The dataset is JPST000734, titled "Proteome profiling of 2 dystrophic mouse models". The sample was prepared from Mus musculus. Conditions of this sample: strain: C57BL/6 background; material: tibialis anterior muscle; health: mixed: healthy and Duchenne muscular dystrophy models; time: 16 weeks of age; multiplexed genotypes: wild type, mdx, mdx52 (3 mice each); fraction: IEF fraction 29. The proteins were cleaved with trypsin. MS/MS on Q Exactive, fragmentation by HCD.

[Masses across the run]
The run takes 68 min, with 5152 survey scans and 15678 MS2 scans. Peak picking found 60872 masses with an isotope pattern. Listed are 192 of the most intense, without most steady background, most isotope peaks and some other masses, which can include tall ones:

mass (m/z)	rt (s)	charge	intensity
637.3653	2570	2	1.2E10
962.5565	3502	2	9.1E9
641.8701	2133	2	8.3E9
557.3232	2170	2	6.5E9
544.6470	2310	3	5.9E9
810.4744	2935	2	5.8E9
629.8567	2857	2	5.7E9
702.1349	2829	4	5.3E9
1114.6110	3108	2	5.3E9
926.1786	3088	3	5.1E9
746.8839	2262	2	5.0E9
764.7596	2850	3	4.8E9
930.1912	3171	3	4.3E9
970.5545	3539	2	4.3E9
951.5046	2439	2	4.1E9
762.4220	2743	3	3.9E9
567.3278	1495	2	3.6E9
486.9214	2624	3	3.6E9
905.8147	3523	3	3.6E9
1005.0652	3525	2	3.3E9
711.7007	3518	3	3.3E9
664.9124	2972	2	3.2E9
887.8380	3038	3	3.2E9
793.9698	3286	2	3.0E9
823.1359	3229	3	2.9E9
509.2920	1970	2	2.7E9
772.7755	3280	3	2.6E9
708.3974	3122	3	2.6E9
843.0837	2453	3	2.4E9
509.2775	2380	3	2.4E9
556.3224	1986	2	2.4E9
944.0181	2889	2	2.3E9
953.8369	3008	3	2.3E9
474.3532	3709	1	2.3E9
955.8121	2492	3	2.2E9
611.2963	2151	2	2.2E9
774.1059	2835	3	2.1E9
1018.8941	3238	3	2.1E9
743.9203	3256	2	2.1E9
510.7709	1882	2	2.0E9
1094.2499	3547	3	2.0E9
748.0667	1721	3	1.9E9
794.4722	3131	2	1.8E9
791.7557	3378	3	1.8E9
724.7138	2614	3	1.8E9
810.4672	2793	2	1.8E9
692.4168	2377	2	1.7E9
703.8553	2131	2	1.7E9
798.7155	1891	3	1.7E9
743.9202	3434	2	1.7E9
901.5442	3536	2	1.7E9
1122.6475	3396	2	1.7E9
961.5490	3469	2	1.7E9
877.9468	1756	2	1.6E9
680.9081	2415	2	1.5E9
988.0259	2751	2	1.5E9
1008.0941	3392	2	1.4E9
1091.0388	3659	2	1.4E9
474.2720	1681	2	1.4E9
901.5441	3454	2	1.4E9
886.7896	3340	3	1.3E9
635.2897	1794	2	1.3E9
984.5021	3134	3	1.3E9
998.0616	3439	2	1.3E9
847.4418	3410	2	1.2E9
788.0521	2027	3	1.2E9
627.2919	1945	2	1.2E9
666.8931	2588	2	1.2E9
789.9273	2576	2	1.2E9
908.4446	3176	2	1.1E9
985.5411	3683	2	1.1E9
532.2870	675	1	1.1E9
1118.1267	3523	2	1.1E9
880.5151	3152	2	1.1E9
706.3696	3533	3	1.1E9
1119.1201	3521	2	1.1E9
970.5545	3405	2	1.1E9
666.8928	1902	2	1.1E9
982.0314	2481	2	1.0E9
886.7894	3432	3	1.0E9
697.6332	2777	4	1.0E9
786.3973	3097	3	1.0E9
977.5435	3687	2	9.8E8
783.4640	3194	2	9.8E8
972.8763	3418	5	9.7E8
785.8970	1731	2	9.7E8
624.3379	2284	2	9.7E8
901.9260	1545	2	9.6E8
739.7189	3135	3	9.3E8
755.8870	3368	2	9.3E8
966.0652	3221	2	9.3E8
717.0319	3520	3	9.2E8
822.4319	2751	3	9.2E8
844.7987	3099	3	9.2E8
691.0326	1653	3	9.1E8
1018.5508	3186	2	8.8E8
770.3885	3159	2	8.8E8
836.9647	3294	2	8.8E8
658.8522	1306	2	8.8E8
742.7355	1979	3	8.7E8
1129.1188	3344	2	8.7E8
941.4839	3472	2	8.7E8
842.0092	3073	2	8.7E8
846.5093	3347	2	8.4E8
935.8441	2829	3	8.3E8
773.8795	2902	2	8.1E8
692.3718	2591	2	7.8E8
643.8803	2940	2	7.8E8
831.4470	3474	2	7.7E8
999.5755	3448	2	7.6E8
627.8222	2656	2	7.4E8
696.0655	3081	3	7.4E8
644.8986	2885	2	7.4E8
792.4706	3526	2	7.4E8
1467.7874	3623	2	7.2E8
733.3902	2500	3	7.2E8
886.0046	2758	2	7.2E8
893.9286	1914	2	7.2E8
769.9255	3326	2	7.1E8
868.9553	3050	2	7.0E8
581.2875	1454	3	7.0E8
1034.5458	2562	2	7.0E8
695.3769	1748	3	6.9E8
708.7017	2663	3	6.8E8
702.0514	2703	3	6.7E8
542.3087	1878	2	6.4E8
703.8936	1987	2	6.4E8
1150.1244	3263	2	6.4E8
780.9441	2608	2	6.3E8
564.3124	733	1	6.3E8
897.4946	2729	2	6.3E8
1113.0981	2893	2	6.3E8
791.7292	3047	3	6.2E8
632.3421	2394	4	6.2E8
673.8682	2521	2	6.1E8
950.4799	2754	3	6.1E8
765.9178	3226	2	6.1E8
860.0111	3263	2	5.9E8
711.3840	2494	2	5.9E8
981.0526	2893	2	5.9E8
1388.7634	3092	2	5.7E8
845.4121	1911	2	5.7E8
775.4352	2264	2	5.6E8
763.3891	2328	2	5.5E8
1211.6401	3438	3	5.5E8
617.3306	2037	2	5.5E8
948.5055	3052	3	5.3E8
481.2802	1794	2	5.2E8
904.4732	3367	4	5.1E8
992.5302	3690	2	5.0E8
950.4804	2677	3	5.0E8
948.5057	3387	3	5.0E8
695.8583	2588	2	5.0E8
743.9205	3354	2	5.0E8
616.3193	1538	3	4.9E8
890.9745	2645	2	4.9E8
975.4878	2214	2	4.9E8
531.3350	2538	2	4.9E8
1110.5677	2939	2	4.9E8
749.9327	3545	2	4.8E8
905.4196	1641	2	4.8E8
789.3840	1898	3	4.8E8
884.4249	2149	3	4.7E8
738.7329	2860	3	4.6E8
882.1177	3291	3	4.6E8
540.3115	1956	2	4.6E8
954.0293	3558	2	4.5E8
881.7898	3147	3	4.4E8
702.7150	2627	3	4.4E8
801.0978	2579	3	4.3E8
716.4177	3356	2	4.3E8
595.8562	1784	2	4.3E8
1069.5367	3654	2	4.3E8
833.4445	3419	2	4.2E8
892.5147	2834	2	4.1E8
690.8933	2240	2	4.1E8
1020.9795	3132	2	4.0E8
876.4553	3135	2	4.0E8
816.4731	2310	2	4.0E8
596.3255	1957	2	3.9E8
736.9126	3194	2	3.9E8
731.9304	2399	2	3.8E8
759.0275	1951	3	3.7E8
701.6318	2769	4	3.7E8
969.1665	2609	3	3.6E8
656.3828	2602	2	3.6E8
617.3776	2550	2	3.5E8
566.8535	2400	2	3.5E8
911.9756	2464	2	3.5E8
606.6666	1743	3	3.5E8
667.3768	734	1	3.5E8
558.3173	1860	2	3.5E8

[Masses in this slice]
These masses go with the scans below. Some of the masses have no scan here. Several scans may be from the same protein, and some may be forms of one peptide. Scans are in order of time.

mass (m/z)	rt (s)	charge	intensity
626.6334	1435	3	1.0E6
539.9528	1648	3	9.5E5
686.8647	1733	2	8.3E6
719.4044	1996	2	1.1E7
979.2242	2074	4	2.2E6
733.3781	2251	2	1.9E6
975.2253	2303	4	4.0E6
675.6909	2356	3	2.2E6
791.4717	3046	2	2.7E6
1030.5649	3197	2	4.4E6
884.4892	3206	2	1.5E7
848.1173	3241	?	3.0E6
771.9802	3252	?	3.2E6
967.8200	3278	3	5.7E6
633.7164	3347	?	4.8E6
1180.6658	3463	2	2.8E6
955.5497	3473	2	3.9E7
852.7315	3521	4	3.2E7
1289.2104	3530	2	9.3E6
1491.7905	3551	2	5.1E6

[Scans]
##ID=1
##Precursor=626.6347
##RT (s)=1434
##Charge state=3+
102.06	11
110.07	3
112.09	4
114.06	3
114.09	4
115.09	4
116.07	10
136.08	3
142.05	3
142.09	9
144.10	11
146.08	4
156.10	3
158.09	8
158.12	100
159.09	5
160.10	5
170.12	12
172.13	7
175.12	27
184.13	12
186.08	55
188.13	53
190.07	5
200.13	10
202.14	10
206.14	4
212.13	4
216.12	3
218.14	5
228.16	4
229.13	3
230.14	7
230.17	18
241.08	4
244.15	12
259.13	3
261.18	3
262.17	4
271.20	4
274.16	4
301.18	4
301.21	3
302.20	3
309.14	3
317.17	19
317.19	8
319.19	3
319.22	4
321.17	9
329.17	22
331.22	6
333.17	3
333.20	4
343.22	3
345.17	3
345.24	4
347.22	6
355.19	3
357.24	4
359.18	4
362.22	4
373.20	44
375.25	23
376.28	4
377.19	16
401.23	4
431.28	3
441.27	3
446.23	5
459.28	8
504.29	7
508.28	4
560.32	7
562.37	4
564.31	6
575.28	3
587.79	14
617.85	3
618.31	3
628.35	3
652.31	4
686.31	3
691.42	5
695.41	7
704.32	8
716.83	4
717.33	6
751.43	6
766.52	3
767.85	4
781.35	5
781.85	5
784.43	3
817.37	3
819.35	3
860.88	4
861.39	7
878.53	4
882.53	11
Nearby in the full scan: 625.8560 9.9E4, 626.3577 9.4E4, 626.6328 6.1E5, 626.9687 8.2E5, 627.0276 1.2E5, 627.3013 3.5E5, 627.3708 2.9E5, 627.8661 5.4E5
Rank 1: (tmt)-TQWREEDEEEAAR, probability 0.90
Source protein: Lymphocyte-specific protein 1 (Lsp1, P19973)
Labelled peaks: 102.06 -> imm E, 112.09 -> imm R-NH3, 158.09 -> y1-NH3+, 159.09 -> imm W, 175.12 -> y1+, 229.13 -> y2-NH3+, 230.17 -> tag ion, 317.19 -> y3+, 331.22 -> b1+, 401.23 -> b4++, 431.28 -> a2+, 441.27 -> b2-H2O+, 446.23 -> y4+, 459.28 -> b2+, 575.28 -> y5+, 587.79 -> b7++, 652.31 -> b8++, 686.31 -> y6-H2O+, 704.32 -> y6+, 716.83 -> b9++, 717.33 -> b9++ iso1, 781.35 -> b10++, 781.85 -> b10++ iso1, 784.43 -> b4-NH3+, 819.35 -> y7+

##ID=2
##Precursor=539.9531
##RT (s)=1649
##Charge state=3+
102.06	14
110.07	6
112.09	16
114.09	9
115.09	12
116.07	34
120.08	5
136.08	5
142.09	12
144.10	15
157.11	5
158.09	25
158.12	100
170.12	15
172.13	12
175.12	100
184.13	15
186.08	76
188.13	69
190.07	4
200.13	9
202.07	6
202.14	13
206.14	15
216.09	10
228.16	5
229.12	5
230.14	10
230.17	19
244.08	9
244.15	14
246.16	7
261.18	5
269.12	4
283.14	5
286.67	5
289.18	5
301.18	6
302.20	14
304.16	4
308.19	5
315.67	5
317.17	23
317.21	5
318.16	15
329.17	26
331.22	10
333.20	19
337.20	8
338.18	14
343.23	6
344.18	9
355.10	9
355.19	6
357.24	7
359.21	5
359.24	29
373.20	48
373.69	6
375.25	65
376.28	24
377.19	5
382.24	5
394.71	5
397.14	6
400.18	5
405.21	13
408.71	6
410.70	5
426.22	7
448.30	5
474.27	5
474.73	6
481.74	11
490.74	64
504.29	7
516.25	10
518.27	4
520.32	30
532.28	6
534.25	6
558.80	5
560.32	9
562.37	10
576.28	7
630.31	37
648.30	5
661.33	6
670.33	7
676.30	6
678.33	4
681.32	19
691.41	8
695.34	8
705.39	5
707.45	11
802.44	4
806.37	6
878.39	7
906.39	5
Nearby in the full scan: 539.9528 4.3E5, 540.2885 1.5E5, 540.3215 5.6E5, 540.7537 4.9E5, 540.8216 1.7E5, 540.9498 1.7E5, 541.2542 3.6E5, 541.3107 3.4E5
Rank 1: (tmt)-EGRDETNLDLAR, probability 0.99
Source protein: DNA repair endonuclease XPF (Ercc4, Q9QZD4)
Labelled peaks: 102.06 -> imm E, 112.09 -> imm R-NH3, 157.11 -> y1-H2O+, 158.09 -> y1-NH3+, 175.12 -> y1+, 230.17 -> tag ion, 246.16 -> y2+, 286.67 -> b3++, 331.22 -> a1+, 344.18 -> b4++, 359.21 -> b1+, 359.24 -> y3+, 408.71 -> b5++, 474.27 -> y4+, 516.25 -> b7++, 630.31 -> b9++, 670.33 -> b4-NH3+, 802.44 -> y7+

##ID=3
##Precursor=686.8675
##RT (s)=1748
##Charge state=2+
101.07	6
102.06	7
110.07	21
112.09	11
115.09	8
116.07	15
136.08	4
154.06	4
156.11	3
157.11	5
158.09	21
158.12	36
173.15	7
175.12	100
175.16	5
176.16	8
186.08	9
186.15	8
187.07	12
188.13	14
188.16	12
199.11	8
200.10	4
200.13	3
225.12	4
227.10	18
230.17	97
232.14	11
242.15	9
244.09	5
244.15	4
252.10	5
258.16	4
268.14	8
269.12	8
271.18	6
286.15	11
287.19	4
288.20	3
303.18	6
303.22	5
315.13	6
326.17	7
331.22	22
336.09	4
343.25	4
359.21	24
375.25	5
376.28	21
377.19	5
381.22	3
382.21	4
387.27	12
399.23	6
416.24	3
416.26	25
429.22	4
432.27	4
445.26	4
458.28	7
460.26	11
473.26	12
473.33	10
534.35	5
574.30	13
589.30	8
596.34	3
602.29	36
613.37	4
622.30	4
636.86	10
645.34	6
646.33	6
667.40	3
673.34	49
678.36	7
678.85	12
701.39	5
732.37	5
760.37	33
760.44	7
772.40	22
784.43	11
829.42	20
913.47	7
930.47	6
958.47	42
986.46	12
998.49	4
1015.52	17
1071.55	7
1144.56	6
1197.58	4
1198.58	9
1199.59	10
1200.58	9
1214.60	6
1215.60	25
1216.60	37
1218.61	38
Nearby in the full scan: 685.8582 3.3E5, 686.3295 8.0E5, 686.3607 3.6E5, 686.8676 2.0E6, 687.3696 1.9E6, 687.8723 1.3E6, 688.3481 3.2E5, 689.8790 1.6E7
Rank 1: (tmt)-TEEGNPEVLR, probability 0.99
Source protein: Son of sevenless homolog 1 (Sos1, Q62245)
Labelled peaks: 102.06 -> imm E, 112.09 -> imm R-NH3, 157.11 -> y1-H2O+, 158.09 -> y1-NH3+, 175.12 -> y1+, 230.17 -> tag ion, 269.12 -> int. GNP, 271.18 -> y2-NH3+, 288.20 -> y2+, 303.22 -> a1+, 326.17 -> int. PEV, 331.22 -> b1+, 387.27 -> y3+, 432.27 -> a2+, 460.26 -> b2+, 589.30 -> b3+, 596.34 -> y5-NH3+, 613.37 -> y5+, 646.33 -> b4+, 678.36 -> p-NH3++, 732.37 -> a5+, 760.37 -> b5+, 784.43 -> y7+, 913.47 -> y8+, 958.47 -> a7+, 986.46 -> b7+

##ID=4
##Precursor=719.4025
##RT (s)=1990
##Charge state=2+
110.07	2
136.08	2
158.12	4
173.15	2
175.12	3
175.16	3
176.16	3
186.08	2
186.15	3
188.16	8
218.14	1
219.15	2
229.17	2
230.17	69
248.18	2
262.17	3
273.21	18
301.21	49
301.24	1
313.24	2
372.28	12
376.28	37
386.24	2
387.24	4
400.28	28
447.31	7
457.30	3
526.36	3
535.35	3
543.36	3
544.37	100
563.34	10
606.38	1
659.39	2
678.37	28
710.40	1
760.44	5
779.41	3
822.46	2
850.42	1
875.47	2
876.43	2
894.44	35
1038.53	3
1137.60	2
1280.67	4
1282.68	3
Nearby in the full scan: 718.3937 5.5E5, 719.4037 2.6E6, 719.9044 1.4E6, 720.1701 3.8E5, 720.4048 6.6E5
Rank 1: (tmt)-AVYDTDPAK(tmt), probability 0.99
Source protein: Glycolipid transfer protein (Gltp, Q9JL62)
Labelled peaks: 136.08 -> imm Y, 230.17 -> tag ion, 273.21 -> a1+, 301.21 -> b1+, 372.28 -> a2+, 376.28 -> y1+, 400.28 -> b2+, 447.31 -> y2+, 526.36 -> y3-H2O+, 535.35 -> a3+, 544.37 -> y3+, 563.34 -> b3+, 659.39 -> y4+, 678.37 -> b4+, 710.40 -> p-H2O++, 760.44 -> y5+, 779.41 -> b5+, 875.47 -> y6+, 876.43 -> b6-H2O+, 894.44 -> b6+, 1038.53 -> y7+, 1137.60 -> y8+

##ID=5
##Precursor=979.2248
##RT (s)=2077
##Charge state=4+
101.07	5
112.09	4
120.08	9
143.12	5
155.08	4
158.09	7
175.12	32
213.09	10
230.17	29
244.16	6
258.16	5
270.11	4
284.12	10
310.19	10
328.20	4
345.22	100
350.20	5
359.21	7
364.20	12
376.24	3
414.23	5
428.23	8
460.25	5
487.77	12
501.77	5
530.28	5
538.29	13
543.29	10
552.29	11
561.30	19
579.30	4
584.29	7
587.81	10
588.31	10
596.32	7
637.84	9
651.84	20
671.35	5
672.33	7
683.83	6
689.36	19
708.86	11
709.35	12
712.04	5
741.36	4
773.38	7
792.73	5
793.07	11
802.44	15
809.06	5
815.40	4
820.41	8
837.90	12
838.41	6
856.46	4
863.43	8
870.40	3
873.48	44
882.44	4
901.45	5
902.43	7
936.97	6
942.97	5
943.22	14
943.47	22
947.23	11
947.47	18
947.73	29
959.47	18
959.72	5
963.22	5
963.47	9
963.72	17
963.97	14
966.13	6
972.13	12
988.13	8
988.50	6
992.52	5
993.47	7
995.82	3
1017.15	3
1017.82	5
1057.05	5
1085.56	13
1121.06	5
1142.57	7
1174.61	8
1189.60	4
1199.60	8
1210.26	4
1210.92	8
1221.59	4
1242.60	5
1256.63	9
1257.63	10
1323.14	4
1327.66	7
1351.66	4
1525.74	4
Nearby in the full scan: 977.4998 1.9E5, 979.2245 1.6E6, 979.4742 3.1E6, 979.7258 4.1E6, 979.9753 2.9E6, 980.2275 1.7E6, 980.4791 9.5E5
Rank 1: (tmt)-ERM(ox)EQFTAQNEEEK(tmt)TGGM(ox)AGGGPDALQTDGLR, probability 0.99
Source protein: Synaptopodin-2 (Synpo2, Q91YE8)
Labelled peaks: 101.07 -> imm Q, 112.09 -> imm R-NH3, 120.08 -> imm F, 158.09 -> y1-NH3+, 175.12 -> y1+, 230.17 -> tag ion, 258.16 -> b2++, 270.11 -> int. GPD, 284.12 -> int. PDA, 328.20 -> y3-NH3+, 345.22 -> y3+, 359.21 -> b1+, 414.23 -> int. ALQT, 460.25 -> y4+, 543.29 -> y10++, 561.30 -> y5+, 584.29 -> b7++, 671.35 -> y6-H2O+, 672.33 -> y6-NH3+, 683.83 -> b9++, 689.36 -> y6+, 773.38 -> b4-H2O+, 802.44 -> y7+, 856.46 -> y8-NH3+, 873.48 -> y8+, 901.45 -> b5-H2O+, 902.43 -> b5-NH3+, 963.22 -> p-CH4SO++++, 963.47 -> p-CH4SO++++ iso1, 963.72 -> p-CH4SO++++ iso2, 963.97 -> p-CH4SO++++ iso3, 988.50 -> y9+, 1085.56 -> y10+, 1142.57 -> y11+, 1174.61 -> b8-CH4SO+, 1199.60 -> y12+, 1256.63 -> y13+, 1257.63 -> y13+ iso1, 1327.66 -> y14+

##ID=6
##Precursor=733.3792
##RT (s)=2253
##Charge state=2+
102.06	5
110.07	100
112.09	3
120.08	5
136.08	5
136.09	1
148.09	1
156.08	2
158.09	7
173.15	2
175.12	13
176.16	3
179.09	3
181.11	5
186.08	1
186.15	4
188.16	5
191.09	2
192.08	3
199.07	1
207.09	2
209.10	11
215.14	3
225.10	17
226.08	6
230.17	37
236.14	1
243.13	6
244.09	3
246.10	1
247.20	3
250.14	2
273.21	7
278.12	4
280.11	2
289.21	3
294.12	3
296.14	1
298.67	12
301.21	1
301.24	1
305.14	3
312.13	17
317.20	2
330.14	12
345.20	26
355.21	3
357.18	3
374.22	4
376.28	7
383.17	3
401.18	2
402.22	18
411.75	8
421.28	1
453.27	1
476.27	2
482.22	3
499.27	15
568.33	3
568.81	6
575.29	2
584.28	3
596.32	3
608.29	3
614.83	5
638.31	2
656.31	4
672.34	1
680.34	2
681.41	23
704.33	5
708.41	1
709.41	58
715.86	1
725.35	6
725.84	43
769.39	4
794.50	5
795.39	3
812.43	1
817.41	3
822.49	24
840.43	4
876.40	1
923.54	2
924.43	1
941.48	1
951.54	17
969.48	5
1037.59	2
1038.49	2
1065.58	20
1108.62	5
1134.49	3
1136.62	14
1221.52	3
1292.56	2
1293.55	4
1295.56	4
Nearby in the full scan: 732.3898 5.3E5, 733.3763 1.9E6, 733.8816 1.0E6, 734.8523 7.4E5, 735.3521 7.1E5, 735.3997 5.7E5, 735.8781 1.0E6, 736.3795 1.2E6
Rank 1: (tmt)-DGPPLLENAHSS, probability 0.99
Source protein: Son of sevenless homolog 1 (Sos1, Q62245)
Labelled peaks: 102.06 -> imm E, 110.07 -> imm H, 181.11 -> int. AH-CO, 207.09 -> int. HS-H2O, 209.10 -> int. AH, 215.14 -> int. LE-CO, 225.10 -> int. HS, 226.08 -> int. EN-H2O, 230.17 -> tag ion, 243.13 -> int. LE, 244.09 -> int. EN, 278.12 -> int. AHS-H2O, 296.14 -> int. AHS, 312.13 -> y3-H2O+, 317.20 -> a1+, 330.14 -> y3+, 345.20 -> b1+, 357.18 -> int. LEN, 374.22 -> a2+, 383.17 -> y4-H2O+, 401.18 -> y4+, 402.22 -> b2+, 421.28 -> int. PPLL, 453.27 -> int. PLLE, 499.27 -> b3+, 568.33 -> a4+, 596.32 -> b4+, 672.34 -> b11-NH3++, 681.41 -> a5+, 709.41 -> b5+, 794.50 -> a6+, 822.49 -> b6+, 923.54 -> a7+, 951.54 -> b7+, 1037.59 -> a8+, 1065.58 -> b8+, 1108.62 -> a9+, 1136.62 -> b9+

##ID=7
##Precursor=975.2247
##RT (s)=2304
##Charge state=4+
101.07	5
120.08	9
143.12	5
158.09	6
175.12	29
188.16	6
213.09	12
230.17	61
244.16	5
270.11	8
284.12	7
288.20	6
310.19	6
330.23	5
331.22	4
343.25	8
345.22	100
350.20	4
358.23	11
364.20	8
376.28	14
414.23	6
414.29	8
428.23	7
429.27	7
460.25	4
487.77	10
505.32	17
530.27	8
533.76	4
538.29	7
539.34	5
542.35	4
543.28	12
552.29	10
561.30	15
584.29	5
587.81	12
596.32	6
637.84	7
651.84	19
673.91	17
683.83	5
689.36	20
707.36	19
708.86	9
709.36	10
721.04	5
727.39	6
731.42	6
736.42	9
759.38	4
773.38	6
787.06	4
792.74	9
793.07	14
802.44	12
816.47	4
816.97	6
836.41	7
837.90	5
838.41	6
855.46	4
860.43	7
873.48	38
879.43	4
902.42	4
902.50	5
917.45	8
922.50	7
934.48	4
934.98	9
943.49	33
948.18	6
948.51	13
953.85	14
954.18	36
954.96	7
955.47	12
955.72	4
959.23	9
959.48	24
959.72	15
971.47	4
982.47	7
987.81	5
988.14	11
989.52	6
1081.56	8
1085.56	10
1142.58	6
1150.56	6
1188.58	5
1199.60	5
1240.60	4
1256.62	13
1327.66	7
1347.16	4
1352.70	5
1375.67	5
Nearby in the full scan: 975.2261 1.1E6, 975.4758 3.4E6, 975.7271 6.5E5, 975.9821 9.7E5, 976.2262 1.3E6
Relative to scan 5, this peptide measures about 16.00 Da lighter. Shared peaks include scan 5's y7+, y8+, y10+, y10++, y11+, y12+, y13+ and y14+.
Rank 1: (tmt)-ERM(ox)EQFTAQNEEEK(tmt)TGGMAGGGPDALQTDGLR, probability 0.99
Source protein: Synaptopodin-2 (Synpo2, Q91YE8)
Labelled peaks: 101.07 -> imm Q, 120.08 -> imm F, 158.09 -> y1-NH3+, 175.12 -> y1+, 230.17 -> tag ion, 270.11 -> int. GPD, 284.12 -> int. PDA, 288.20 -> y2+, 331.22 -> a1+, 345.22 -> y3+, 414.23 -> int. ALQT, 460.25 -> y4+, 533.76 -> b6++, 543.28 -> y10++, 561.30 -> y5+, 584.29 -> b7++, 683.83 -> b9++, 689.36 -> y6+, 727.39 -> b4-CH4SO+, 773.38 -> b4-H2O+, 802.44 -> y7+, 855.46 -> b5-CH4SO+, 873.48 -> y8+, 902.42 -> b5-NH3+, 959.23 -> p-CH4SO++++, 959.48 -> p-CH4SO++++ iso1, 959.72 -> p-CH4SO++++ iso2, 971.47 -> y9-NH3+, 1085.56 -> y10+, 1142.58 -> y11+, 1199.60 -> y12+, 1256.62 -> y13+, 1327.66 -> y14+

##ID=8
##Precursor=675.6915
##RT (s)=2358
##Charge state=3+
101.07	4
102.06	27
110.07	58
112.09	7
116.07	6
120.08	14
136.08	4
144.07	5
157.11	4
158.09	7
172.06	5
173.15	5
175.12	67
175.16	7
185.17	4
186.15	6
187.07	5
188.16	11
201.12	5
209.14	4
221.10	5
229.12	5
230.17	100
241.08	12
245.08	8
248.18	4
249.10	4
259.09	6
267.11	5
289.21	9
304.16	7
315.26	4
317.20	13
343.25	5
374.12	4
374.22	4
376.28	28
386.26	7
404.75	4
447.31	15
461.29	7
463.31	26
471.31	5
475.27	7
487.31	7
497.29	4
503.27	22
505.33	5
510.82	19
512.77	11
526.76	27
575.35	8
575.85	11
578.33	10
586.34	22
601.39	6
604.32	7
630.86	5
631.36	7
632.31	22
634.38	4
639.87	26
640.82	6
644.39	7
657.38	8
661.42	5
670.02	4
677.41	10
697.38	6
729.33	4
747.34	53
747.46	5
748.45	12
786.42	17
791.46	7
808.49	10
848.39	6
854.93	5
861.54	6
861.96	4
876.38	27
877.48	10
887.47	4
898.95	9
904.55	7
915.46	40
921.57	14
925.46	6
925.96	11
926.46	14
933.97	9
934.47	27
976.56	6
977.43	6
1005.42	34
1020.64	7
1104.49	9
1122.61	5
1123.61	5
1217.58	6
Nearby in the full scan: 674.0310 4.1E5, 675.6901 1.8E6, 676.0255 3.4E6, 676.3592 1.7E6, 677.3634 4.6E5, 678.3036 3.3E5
Rank 1: (tmt)-SGEEDEEVLFK(tmt)ER, probability 0.99
Source protein: E3 SUMO-protein ligase RanBP2 (Ranbp2, Q9ERU9)
Labelled peaks: 102.06 -> imm E, 112.09 -> imm R-NH3, 120.08 -> imm F, 157.11 -> y1-H2O+, 158.09 -> y1-NH3+, 175.12 -> y1+, 230.17 -> tag ion, 289.21 -> a1+, 304.16 -> y2+, 317.20 -> b1+, 374.12 -> int. EED, 374.22 -> b2+, 404.75 -> y4++, 461.29 -> y5++, 475.27 -> a3+, 503.27 -> b3+, 510.82 -> y6++, 575.35 -> y7++, 575.85 -> y7++ iso1, 604.32 -> a4+, 630.86 -> y8-H2O++, 631.36 -> y8-H2O++ iso1, 632.31 -> b4+, 634.38 -> int. FK(tmt)E, 639.87 -> y8++, 644.39 -> y3-NH3+, 661.42 -> y3+, 670.02 -> p-NH3+++, 697.38 -> y9++, 729.33 -> b5-H2O+, 747.34 -> b5+, 747.46 -> int. LFK(tmt)E, 791.46 -> y4-NH3+, 808.49 -> y4+, 848.39 -> a6+, 854.93 -> y12++, 876.38 -> b6+, 904.55 -> y5-NH3+, 921.57 -> y5+, 977.43 -> a7+, 1005.42 -> b7+, 1020.64 -> y6+, 1104.49 -> b8+, 1217.58 -> b9+

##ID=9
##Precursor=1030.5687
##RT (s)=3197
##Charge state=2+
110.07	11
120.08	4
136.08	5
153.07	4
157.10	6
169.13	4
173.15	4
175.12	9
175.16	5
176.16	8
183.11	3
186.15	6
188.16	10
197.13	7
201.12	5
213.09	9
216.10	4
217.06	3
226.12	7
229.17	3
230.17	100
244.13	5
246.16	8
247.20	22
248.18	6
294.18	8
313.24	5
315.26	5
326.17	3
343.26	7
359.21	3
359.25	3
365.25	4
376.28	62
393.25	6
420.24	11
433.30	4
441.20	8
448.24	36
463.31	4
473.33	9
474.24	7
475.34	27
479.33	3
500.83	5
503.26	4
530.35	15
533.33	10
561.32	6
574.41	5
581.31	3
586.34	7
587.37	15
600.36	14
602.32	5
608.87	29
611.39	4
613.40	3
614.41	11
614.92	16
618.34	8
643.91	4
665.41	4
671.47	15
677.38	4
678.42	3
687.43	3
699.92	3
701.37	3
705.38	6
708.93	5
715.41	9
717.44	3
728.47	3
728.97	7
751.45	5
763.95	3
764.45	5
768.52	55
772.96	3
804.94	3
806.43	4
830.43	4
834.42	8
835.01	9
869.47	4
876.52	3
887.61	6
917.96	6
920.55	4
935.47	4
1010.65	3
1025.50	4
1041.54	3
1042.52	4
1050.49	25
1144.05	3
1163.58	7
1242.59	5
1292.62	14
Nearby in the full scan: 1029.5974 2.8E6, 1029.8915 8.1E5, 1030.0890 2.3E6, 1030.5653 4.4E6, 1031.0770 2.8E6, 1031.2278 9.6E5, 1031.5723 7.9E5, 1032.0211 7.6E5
Rank 1: (tmt)-W(diox)IGSETDLEPPVVK(tmt), probability 0.90
Source protein: Protein phosphatase 1 regulatory subunit 12A (Ppp1r12a, Q9DBR7)
Labelled peaks: 230.17 -> tag ion, 294.18 -> int. PPV, 359.25 -> y1-NH3+, 376.28 -> y1+, 393.25 -> int. PPVV, 420.24 -> a1+, 448.24 -> b1+, 475.34 -> y2+, 533.33 -> a2+, 561.32 -> b2+, 574.41 -> y3+, 618.34 -> b3+, 671.47 -> y4+, 677.38 -> a4+, 705.38 -> b4+, 768.52 -> y5+, 806.43 -> a5+, 834.42 -> b5+, 935.47 -> b6+, 1010.65 -> y7+, 1050.49 -> b7+, 1163.58 -> b8+, 1292.62 -> b9+

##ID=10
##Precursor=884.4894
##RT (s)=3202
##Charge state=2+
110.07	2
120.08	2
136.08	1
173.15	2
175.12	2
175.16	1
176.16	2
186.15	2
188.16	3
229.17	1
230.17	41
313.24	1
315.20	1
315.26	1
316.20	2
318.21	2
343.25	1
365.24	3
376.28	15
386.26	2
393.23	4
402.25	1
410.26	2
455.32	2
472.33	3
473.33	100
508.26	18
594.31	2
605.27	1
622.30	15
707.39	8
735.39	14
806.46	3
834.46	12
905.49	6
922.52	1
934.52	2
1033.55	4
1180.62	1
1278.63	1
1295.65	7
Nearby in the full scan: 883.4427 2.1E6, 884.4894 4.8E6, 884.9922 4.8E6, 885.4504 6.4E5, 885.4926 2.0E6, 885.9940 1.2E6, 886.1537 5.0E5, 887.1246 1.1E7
Rank 1: (tmt)-YDNLVAQFDPK(tmt), probability 0.99
Source protein: Histidine--tRNA ligase, mitochondrial (Hars2, Q99KK9)
Labelled peaks: 120.08 -> imm F, 136.08 -> imm Y, 230.17 -> tag ion, 365.24 -> a1+, 376.28 -> y1+, 393.23 -> b1+, 455.32 -> y2-H2O+, 473.33 -> y2+, 508.26 -> b2+, 594.31 -> a3+, 605.27 -> b3-NH3+, 622.30 -> b3+, 707.39 -> a4+, 735.39 -> b4+, 806.46 -> a5+, 834.46 -> b5+, 905.49 -> b6+, 934.52 -> y6+, 1033.55 -> b7+, 1180.62 -> b8+, 1278.63 -> b9-NH3+, 1295.65 -> b9+

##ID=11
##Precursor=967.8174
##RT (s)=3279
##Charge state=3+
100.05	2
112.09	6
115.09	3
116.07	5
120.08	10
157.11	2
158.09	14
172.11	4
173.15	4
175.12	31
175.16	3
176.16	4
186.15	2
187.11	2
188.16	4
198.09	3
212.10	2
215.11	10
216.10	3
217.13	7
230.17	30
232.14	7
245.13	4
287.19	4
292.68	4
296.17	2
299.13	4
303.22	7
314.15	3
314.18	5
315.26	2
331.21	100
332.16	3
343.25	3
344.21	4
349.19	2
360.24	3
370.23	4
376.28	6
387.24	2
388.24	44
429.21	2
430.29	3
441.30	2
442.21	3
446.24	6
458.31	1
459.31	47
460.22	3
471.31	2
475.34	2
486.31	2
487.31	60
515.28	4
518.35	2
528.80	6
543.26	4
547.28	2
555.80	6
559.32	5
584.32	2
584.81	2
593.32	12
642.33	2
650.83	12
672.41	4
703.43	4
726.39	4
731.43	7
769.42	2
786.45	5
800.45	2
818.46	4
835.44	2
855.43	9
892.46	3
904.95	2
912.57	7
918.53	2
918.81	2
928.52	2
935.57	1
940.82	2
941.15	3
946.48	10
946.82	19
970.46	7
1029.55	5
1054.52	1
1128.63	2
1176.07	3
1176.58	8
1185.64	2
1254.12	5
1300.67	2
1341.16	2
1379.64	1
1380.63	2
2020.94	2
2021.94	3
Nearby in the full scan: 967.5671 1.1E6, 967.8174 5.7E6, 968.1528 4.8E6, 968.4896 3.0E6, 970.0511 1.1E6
Rank 1: (tmt)-TGVPFSQM(ox)VFFDDENRNIIDVGR, probability 0.99
Source protein: Magnesium-dependent phosphatase 1 (Mdp1, Q9D967)
Labelled peaks: 112.09 -> imm R-NH3, 120.08 -> imm F, 157.11 -> y1-H2O+, 158.09 -> y1-NH3+, 175.12 -> y1+, 198.09 -> int. SQ-H2O, 215.11 -> y2-NH3+, 216.10 -> int. SQ, 217.13 -> int. PF-CO, 230.17 -> tag ion, 232.14 -> y2+, 245.13 -> int. PF, 303.22 -> a1+, 314.15 -> int. PFS-H2O, 314.18 -> y3-NH3+, 331.21 -> y3+, 332.16 -> int. PFS, 360.24 -> a2+, 370.23 -> b2-H2O+, 388.24 -> b2+, 429.21 -> y4-NH3+, 446.24 -> y4+, 459.31 -> a3+, 460.22 -> int. PFSQ, 487.31 -> b3+, 528.80 -> y9++, 559.32 -> y5+, 584.32 -> y10-H2O++, 584.81 -> y10-H2O++ iso1, 593.32 -> y10++, 642.33 -> y11-NH3++, 650.83 -> y11++, 672.41 -> y6+, 703.43 -> a5+, 731.43 -> b5+, 769.42 -> y7-NH3+, 786.45 -> y7+, 800.45 -> b6-H2O+, 818.46 -> b6+, 904.95 -> y15++, 928.52 -> b7-H2O+, 946.48 -> p-CH4SO+++, 946.82 -> p-CH4SO+++ iso1, 1029.55 -> b8-CH4SO+, 1128.63 -> b9-CH4SO+, 1185.64 -> y10+, 1300.67 -> y11+

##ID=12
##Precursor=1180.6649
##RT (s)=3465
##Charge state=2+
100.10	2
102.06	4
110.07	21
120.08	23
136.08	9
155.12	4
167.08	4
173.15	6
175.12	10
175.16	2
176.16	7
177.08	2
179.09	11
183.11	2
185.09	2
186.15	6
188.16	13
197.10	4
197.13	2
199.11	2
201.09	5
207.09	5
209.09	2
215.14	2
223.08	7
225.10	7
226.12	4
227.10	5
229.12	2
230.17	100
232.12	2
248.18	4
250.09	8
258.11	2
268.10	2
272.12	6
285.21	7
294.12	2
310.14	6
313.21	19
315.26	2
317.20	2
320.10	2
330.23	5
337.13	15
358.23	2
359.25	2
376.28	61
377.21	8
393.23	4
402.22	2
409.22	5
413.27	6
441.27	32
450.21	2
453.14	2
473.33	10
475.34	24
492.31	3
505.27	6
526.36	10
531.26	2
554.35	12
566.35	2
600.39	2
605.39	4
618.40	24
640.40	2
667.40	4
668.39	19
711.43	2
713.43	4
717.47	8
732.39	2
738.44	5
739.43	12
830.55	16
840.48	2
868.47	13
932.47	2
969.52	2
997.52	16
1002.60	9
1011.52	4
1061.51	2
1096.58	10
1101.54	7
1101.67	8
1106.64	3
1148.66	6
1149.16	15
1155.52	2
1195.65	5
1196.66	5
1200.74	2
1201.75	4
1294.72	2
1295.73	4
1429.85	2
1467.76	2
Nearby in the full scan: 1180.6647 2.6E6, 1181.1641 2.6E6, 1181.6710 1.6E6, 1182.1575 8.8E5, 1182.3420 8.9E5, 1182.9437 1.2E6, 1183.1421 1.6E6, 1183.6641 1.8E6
Rank 1: (tmt)-M(ox)QINAEEVVVGDLVE(me)VK(tmt), probability 0.90
Source protein: Sodium/potassium-transporting ATPase subunit alpha-2 (Atp1a2, Q6PIE5)
Labelled peaks: 102.06 -> imm E, 230.17 -> tag ion, 272.12 -> int. VGD, 359.25 -> y1-NH3+, 376.28 -> y1+, 377.21 -> b1+, 441.27 -> b2-CH4SO+, 475.34 -> y2+, 505.27 -> b2+, 554.35 -> b3-CH4SO+, 600.39 -> y3-H2O+, 618.40 -> y3+, 668.39 -> b4-CH4SO+, 717.47 -> y4+, 732.39 -> b4+, 739.43 -> b5-CH4SO+, 830.55 -> y5+, 868.47 -> b6-CH4SO+, 932.47 -> b6+, 997.52 -> b7-CH4SO+, 1002.60 -> y7+, 1061.51 -> b7+, 1096.58 -> b8-CH4SO+, 1101.67 -> y8+, 1148.66 -> p-CH4SO++, 1149.16 -> p-CH4SO++ iso1, 1195.65 -> b9-CH4SO+, 1196.66 -> b9-CH4SO+ iso1, 1200.74 -> y9+, 1294.72 -> b10-CH4SO+

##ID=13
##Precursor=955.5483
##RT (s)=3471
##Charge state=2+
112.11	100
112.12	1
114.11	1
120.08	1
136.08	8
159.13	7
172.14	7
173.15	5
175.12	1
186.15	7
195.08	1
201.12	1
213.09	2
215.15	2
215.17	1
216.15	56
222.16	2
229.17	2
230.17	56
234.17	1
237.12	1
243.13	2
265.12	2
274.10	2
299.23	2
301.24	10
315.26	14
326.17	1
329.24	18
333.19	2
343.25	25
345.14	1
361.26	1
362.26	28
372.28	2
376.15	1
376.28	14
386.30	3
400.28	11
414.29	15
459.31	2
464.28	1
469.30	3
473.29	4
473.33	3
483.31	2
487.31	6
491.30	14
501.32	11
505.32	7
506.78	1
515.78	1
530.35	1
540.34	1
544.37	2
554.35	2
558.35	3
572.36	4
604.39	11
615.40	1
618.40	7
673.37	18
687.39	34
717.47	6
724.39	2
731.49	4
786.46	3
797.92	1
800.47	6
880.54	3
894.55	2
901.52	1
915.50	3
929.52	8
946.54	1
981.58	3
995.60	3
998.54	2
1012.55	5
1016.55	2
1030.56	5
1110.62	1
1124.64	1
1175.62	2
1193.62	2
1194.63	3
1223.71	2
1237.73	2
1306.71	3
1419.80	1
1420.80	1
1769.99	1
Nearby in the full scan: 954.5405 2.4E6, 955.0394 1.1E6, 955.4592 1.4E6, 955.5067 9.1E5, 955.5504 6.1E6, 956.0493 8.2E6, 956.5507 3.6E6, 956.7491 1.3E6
Rank 1: unidentified

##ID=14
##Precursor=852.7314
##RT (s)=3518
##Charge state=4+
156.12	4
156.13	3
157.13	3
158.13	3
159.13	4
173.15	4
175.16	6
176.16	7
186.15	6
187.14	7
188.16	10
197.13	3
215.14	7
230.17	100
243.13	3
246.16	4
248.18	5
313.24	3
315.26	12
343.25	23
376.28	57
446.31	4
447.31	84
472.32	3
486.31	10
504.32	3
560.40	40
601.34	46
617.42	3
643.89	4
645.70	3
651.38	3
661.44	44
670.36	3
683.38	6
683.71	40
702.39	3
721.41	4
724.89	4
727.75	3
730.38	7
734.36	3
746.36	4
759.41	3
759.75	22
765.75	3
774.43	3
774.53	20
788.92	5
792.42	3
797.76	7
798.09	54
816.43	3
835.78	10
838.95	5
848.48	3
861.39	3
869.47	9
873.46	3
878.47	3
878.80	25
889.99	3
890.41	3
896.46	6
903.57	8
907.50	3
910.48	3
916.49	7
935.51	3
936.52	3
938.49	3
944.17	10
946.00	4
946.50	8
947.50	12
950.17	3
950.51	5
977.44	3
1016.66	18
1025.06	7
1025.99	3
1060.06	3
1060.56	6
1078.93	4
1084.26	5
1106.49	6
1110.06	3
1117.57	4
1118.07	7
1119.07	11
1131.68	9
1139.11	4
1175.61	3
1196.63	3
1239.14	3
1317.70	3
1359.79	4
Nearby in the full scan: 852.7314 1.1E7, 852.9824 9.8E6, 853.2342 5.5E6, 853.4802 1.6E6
Rank 1: (tmt)-LEDEC(cam)TELK(tmt)K(tmt)DIDDLELTLAK(tmt), probability 0.98
Source protein: Myosin-7B (Myh7b, A2AQP0)
Labelled peaks: 187.14 -> int. LT-CO, 197.13 -> int. LT-H2O, 215.14 -> int. LT, 230.17 -> tag ion, 243.13 -> int. EL, 315.26 -> a1+, 343.25 -> b1+, 376.28 -> y1+, 447.31 -> y2+, 560.40 -> y3+, 661.44 -> y4+, 683.71 -> b11+++, 721.41 -> b12+++, 759.75 -> b13+++, 774.53 -> y5+, 788.92 -> b9++, 798.09 -> b14+++, 835.78 -> b15+++, 848.48 -> p-NH3++++, 878.80 -> b16+++, 903.57 -> y6+, 916.49 -> b17+++, 950.17 -> b18+++, 950.51 -> b18+++ iso1, 977.44 -> b6+, 1016.66 -> y7+, 1025.06 -> b11++, 1106.49 -> b7+, 1131.68 -> y8+, 1139.11 -> b13++, 1196.63 -> b14++, 1317.70 -> b16++, 1359.79 -> y10+

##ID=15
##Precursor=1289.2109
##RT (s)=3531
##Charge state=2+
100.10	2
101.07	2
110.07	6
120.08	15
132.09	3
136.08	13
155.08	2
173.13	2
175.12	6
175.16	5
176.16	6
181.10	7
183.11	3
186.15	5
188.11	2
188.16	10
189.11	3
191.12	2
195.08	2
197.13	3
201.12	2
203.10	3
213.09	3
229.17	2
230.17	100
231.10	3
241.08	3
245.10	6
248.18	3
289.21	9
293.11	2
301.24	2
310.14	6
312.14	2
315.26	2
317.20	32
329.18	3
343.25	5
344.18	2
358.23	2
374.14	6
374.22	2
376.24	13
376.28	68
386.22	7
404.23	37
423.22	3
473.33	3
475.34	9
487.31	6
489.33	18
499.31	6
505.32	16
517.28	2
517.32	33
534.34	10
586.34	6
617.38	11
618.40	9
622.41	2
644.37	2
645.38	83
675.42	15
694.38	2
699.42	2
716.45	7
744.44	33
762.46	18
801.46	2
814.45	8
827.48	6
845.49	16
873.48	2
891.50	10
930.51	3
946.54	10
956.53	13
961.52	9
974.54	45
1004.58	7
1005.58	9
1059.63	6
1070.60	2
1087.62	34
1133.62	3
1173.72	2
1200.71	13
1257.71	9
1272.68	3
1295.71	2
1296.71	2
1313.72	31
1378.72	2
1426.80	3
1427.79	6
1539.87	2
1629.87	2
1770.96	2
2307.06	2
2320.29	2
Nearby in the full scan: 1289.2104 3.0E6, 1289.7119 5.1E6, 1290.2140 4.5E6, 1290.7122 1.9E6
Rank 1: (tmt)-SSLQVTELLPM(ox)EIESGLEK(tmt), probability 0.99
Source protein: Complex I assembly factor TIMMDC1, mitochondrial (Timmdc1, Q8BUY5)
Labelled peaks: 101.07 -> imm Q, 173.13 -> int. SL-CO, 183.11 -> int. SL-H2O, 201.12 -> int. SL, 203.10 -> int. TE-CO, 213.09 -> int. TE-H2O, 230.17 -> tag ion, 231.10 -> int. TE, 245.10 -> int. PM(ox), 289.21 -> a1+, 317.20 -> b1+, 329.18 -> int. SLQ, 344.18 -> int. TEL, 374.14 -> int. PM(ox)E, 376.24 -> a2+, 376.28 -> y1+, 386.22 -> b2-H2O+, 404.23 -> b2+, 487.31 -> y2-H2O+, 489.33 -> a3+, 499.31 -> b3-H2O+, 505.32 -> y2+, 517.32 -> b3+, 617.38 -> a4+, 618.40 -> y3+, 645.38 -> b4+, 675.42 -> y4+, 716.45 -> a5+, 744.44 -> b5+, 762.46 -> y5+, 827.48 -> b6-H2O+, 845.49 -> b6+, 873.48 -> y6-H2O+, 891.50 -> y6+, 946.54 -> a7+, 956.53 -> b7-H2O+, 974.54 -> b7+, 1004.58 -> y7+, 1059.63 -> a8+, 1070.60 -> b8-NH3+, 1087.62 -> b8+, 1133.62 -> y8+, 1200.71 -> b9+, 1313.72 -> y10-CH4SO+, 1426.80 -> y11-CH4SO+

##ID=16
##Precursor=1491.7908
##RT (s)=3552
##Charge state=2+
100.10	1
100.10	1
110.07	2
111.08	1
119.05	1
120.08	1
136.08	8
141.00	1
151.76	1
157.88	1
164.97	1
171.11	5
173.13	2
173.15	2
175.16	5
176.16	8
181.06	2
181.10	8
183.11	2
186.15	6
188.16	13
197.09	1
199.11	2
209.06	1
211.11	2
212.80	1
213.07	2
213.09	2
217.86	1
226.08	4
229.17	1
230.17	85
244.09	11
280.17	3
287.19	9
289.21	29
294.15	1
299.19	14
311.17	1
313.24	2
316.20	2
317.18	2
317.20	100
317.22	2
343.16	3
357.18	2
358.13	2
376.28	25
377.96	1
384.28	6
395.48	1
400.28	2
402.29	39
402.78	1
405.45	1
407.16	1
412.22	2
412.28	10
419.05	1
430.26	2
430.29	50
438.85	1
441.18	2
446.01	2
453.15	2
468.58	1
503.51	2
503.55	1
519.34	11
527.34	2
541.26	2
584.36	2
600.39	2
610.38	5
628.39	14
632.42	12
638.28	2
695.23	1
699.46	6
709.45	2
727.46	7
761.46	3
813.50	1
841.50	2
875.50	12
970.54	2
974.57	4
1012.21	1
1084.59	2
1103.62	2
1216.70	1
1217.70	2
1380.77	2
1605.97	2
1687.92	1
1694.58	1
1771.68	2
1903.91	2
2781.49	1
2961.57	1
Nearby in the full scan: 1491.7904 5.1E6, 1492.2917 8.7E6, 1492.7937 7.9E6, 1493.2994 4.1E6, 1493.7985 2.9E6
Rank 1: (tmt)-SIPTVNENLENYYLEVNELE(me)K(tmt), probability 0.90
Source protein: Lumican (Lum, P51885)
Labelled peaks: 136.08 -> imm Y, 171.11 -> int. PT-CO, 181.10 -> int. PT-H2O, 199.11 -> int. PT, 226.08 -> int. NE-H2O, 230.17 -> tag ion, 244.09 -> int. NE, 289.21 -> a1+, 317.20 -> b1+, 343.16 -> int. VNE, 357.18 -> int. ENL, 358.13 -> int. NEN, 376.28 -> y1+, 402.29 -> a2+, 407.16 -> int. ENY, 412.22 -> int. PTVN, 412.28 -> b2-H2O+, 430.29 -> b2+, 441.18 -> int. NYY, 519.34 -> y2+, 527.34 -> b3+, 541.26 -> int. PTVNE, 600.39 -> a4+, 610.38 -> b4-H2O+, 628.39 -> b4+, 632.42 -> y3+, 699.46 -> a5+, 709.45 -> b5-H2O+, 727.46 -> b5+, 761.46 -> y4+, 813.50 -> a6+, 841.50 -> b6+, 875.50 -> y5+, 970.54 -> b7+, 974.57 -> y6+, 1084.59 -> b8+, 1103.62 -> y7+, 1216.70 -> y8+, 1217.70 -> y8+ iso1

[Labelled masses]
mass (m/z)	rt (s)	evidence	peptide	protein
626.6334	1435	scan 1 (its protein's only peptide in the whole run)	(tmt)-TQWREEDEEEAAR	Lsp1 (rests on one peptide)
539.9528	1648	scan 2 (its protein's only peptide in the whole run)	(tmt)-EGRDETNLDLAR	Ercc4 (rests on one peptide)
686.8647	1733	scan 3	(tmt)-TEEGNPEVLR	Sos1
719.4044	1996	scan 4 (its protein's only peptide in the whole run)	(tmt)-AVYDTDPAK(tmt)	Gltp (rests on one peptide)
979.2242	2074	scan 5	(tmt)-ERM(ox)EQFTAQNEEEK(tmt)TGGM(ox)AGGGPDALQTDGLR	Synpo2
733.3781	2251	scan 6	(tmt)-DGPPLLENAHSS	Sos1
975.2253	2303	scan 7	(tmt)-ERM(ox)EQFTAQNEEEK(tmt)TGGMAGGGPDALQTDGLR	Synpo2
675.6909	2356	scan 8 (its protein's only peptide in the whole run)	(tmt)-SGEEDEEVLFK(tmt)ER	Ranbp2 (rests on one peptide)
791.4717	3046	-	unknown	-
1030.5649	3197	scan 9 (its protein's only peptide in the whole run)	(tmt)-W(diox)IGSETDLEPPVVK(tmt)	Ppp1r12a (rests on one peptide)
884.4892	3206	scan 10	(tmt)-YDNLVAQFDPK(tmt)	Hars2
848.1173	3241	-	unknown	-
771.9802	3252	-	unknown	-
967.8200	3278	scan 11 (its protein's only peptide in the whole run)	(tmt)-TGVPFSQM(ox)VFFDDENRNIIDVGR	Mdp1 (rests on one peptide)
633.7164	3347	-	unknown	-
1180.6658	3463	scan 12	(tmt)-M(ox)QINAEEVVVGDLVE(me)VK(tmt)	Atp1a2
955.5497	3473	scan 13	unknown	-
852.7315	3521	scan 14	(tmt)-LEDEC(cam)TELK(tmt)K(tmt)DIDDLELTLAK(tmt)	Myh7b
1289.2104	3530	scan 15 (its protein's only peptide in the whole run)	(tmt)-SSLQVTELLPM(ox)EIESGLEK(tmt)	Timmdc1 (rests on one peptide)
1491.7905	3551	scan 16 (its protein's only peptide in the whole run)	(tmt)-SIPTVNENLENYYLEVNELE(me)K(tmt)	Lum (rests on one peptide)

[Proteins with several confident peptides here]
- Scans 3 and 6: 2 peptides of Son of sevenless homolog 1 (Sos1, Q62245). These scans cover residues 940-949 and 1308-1319 of its 1319 residues.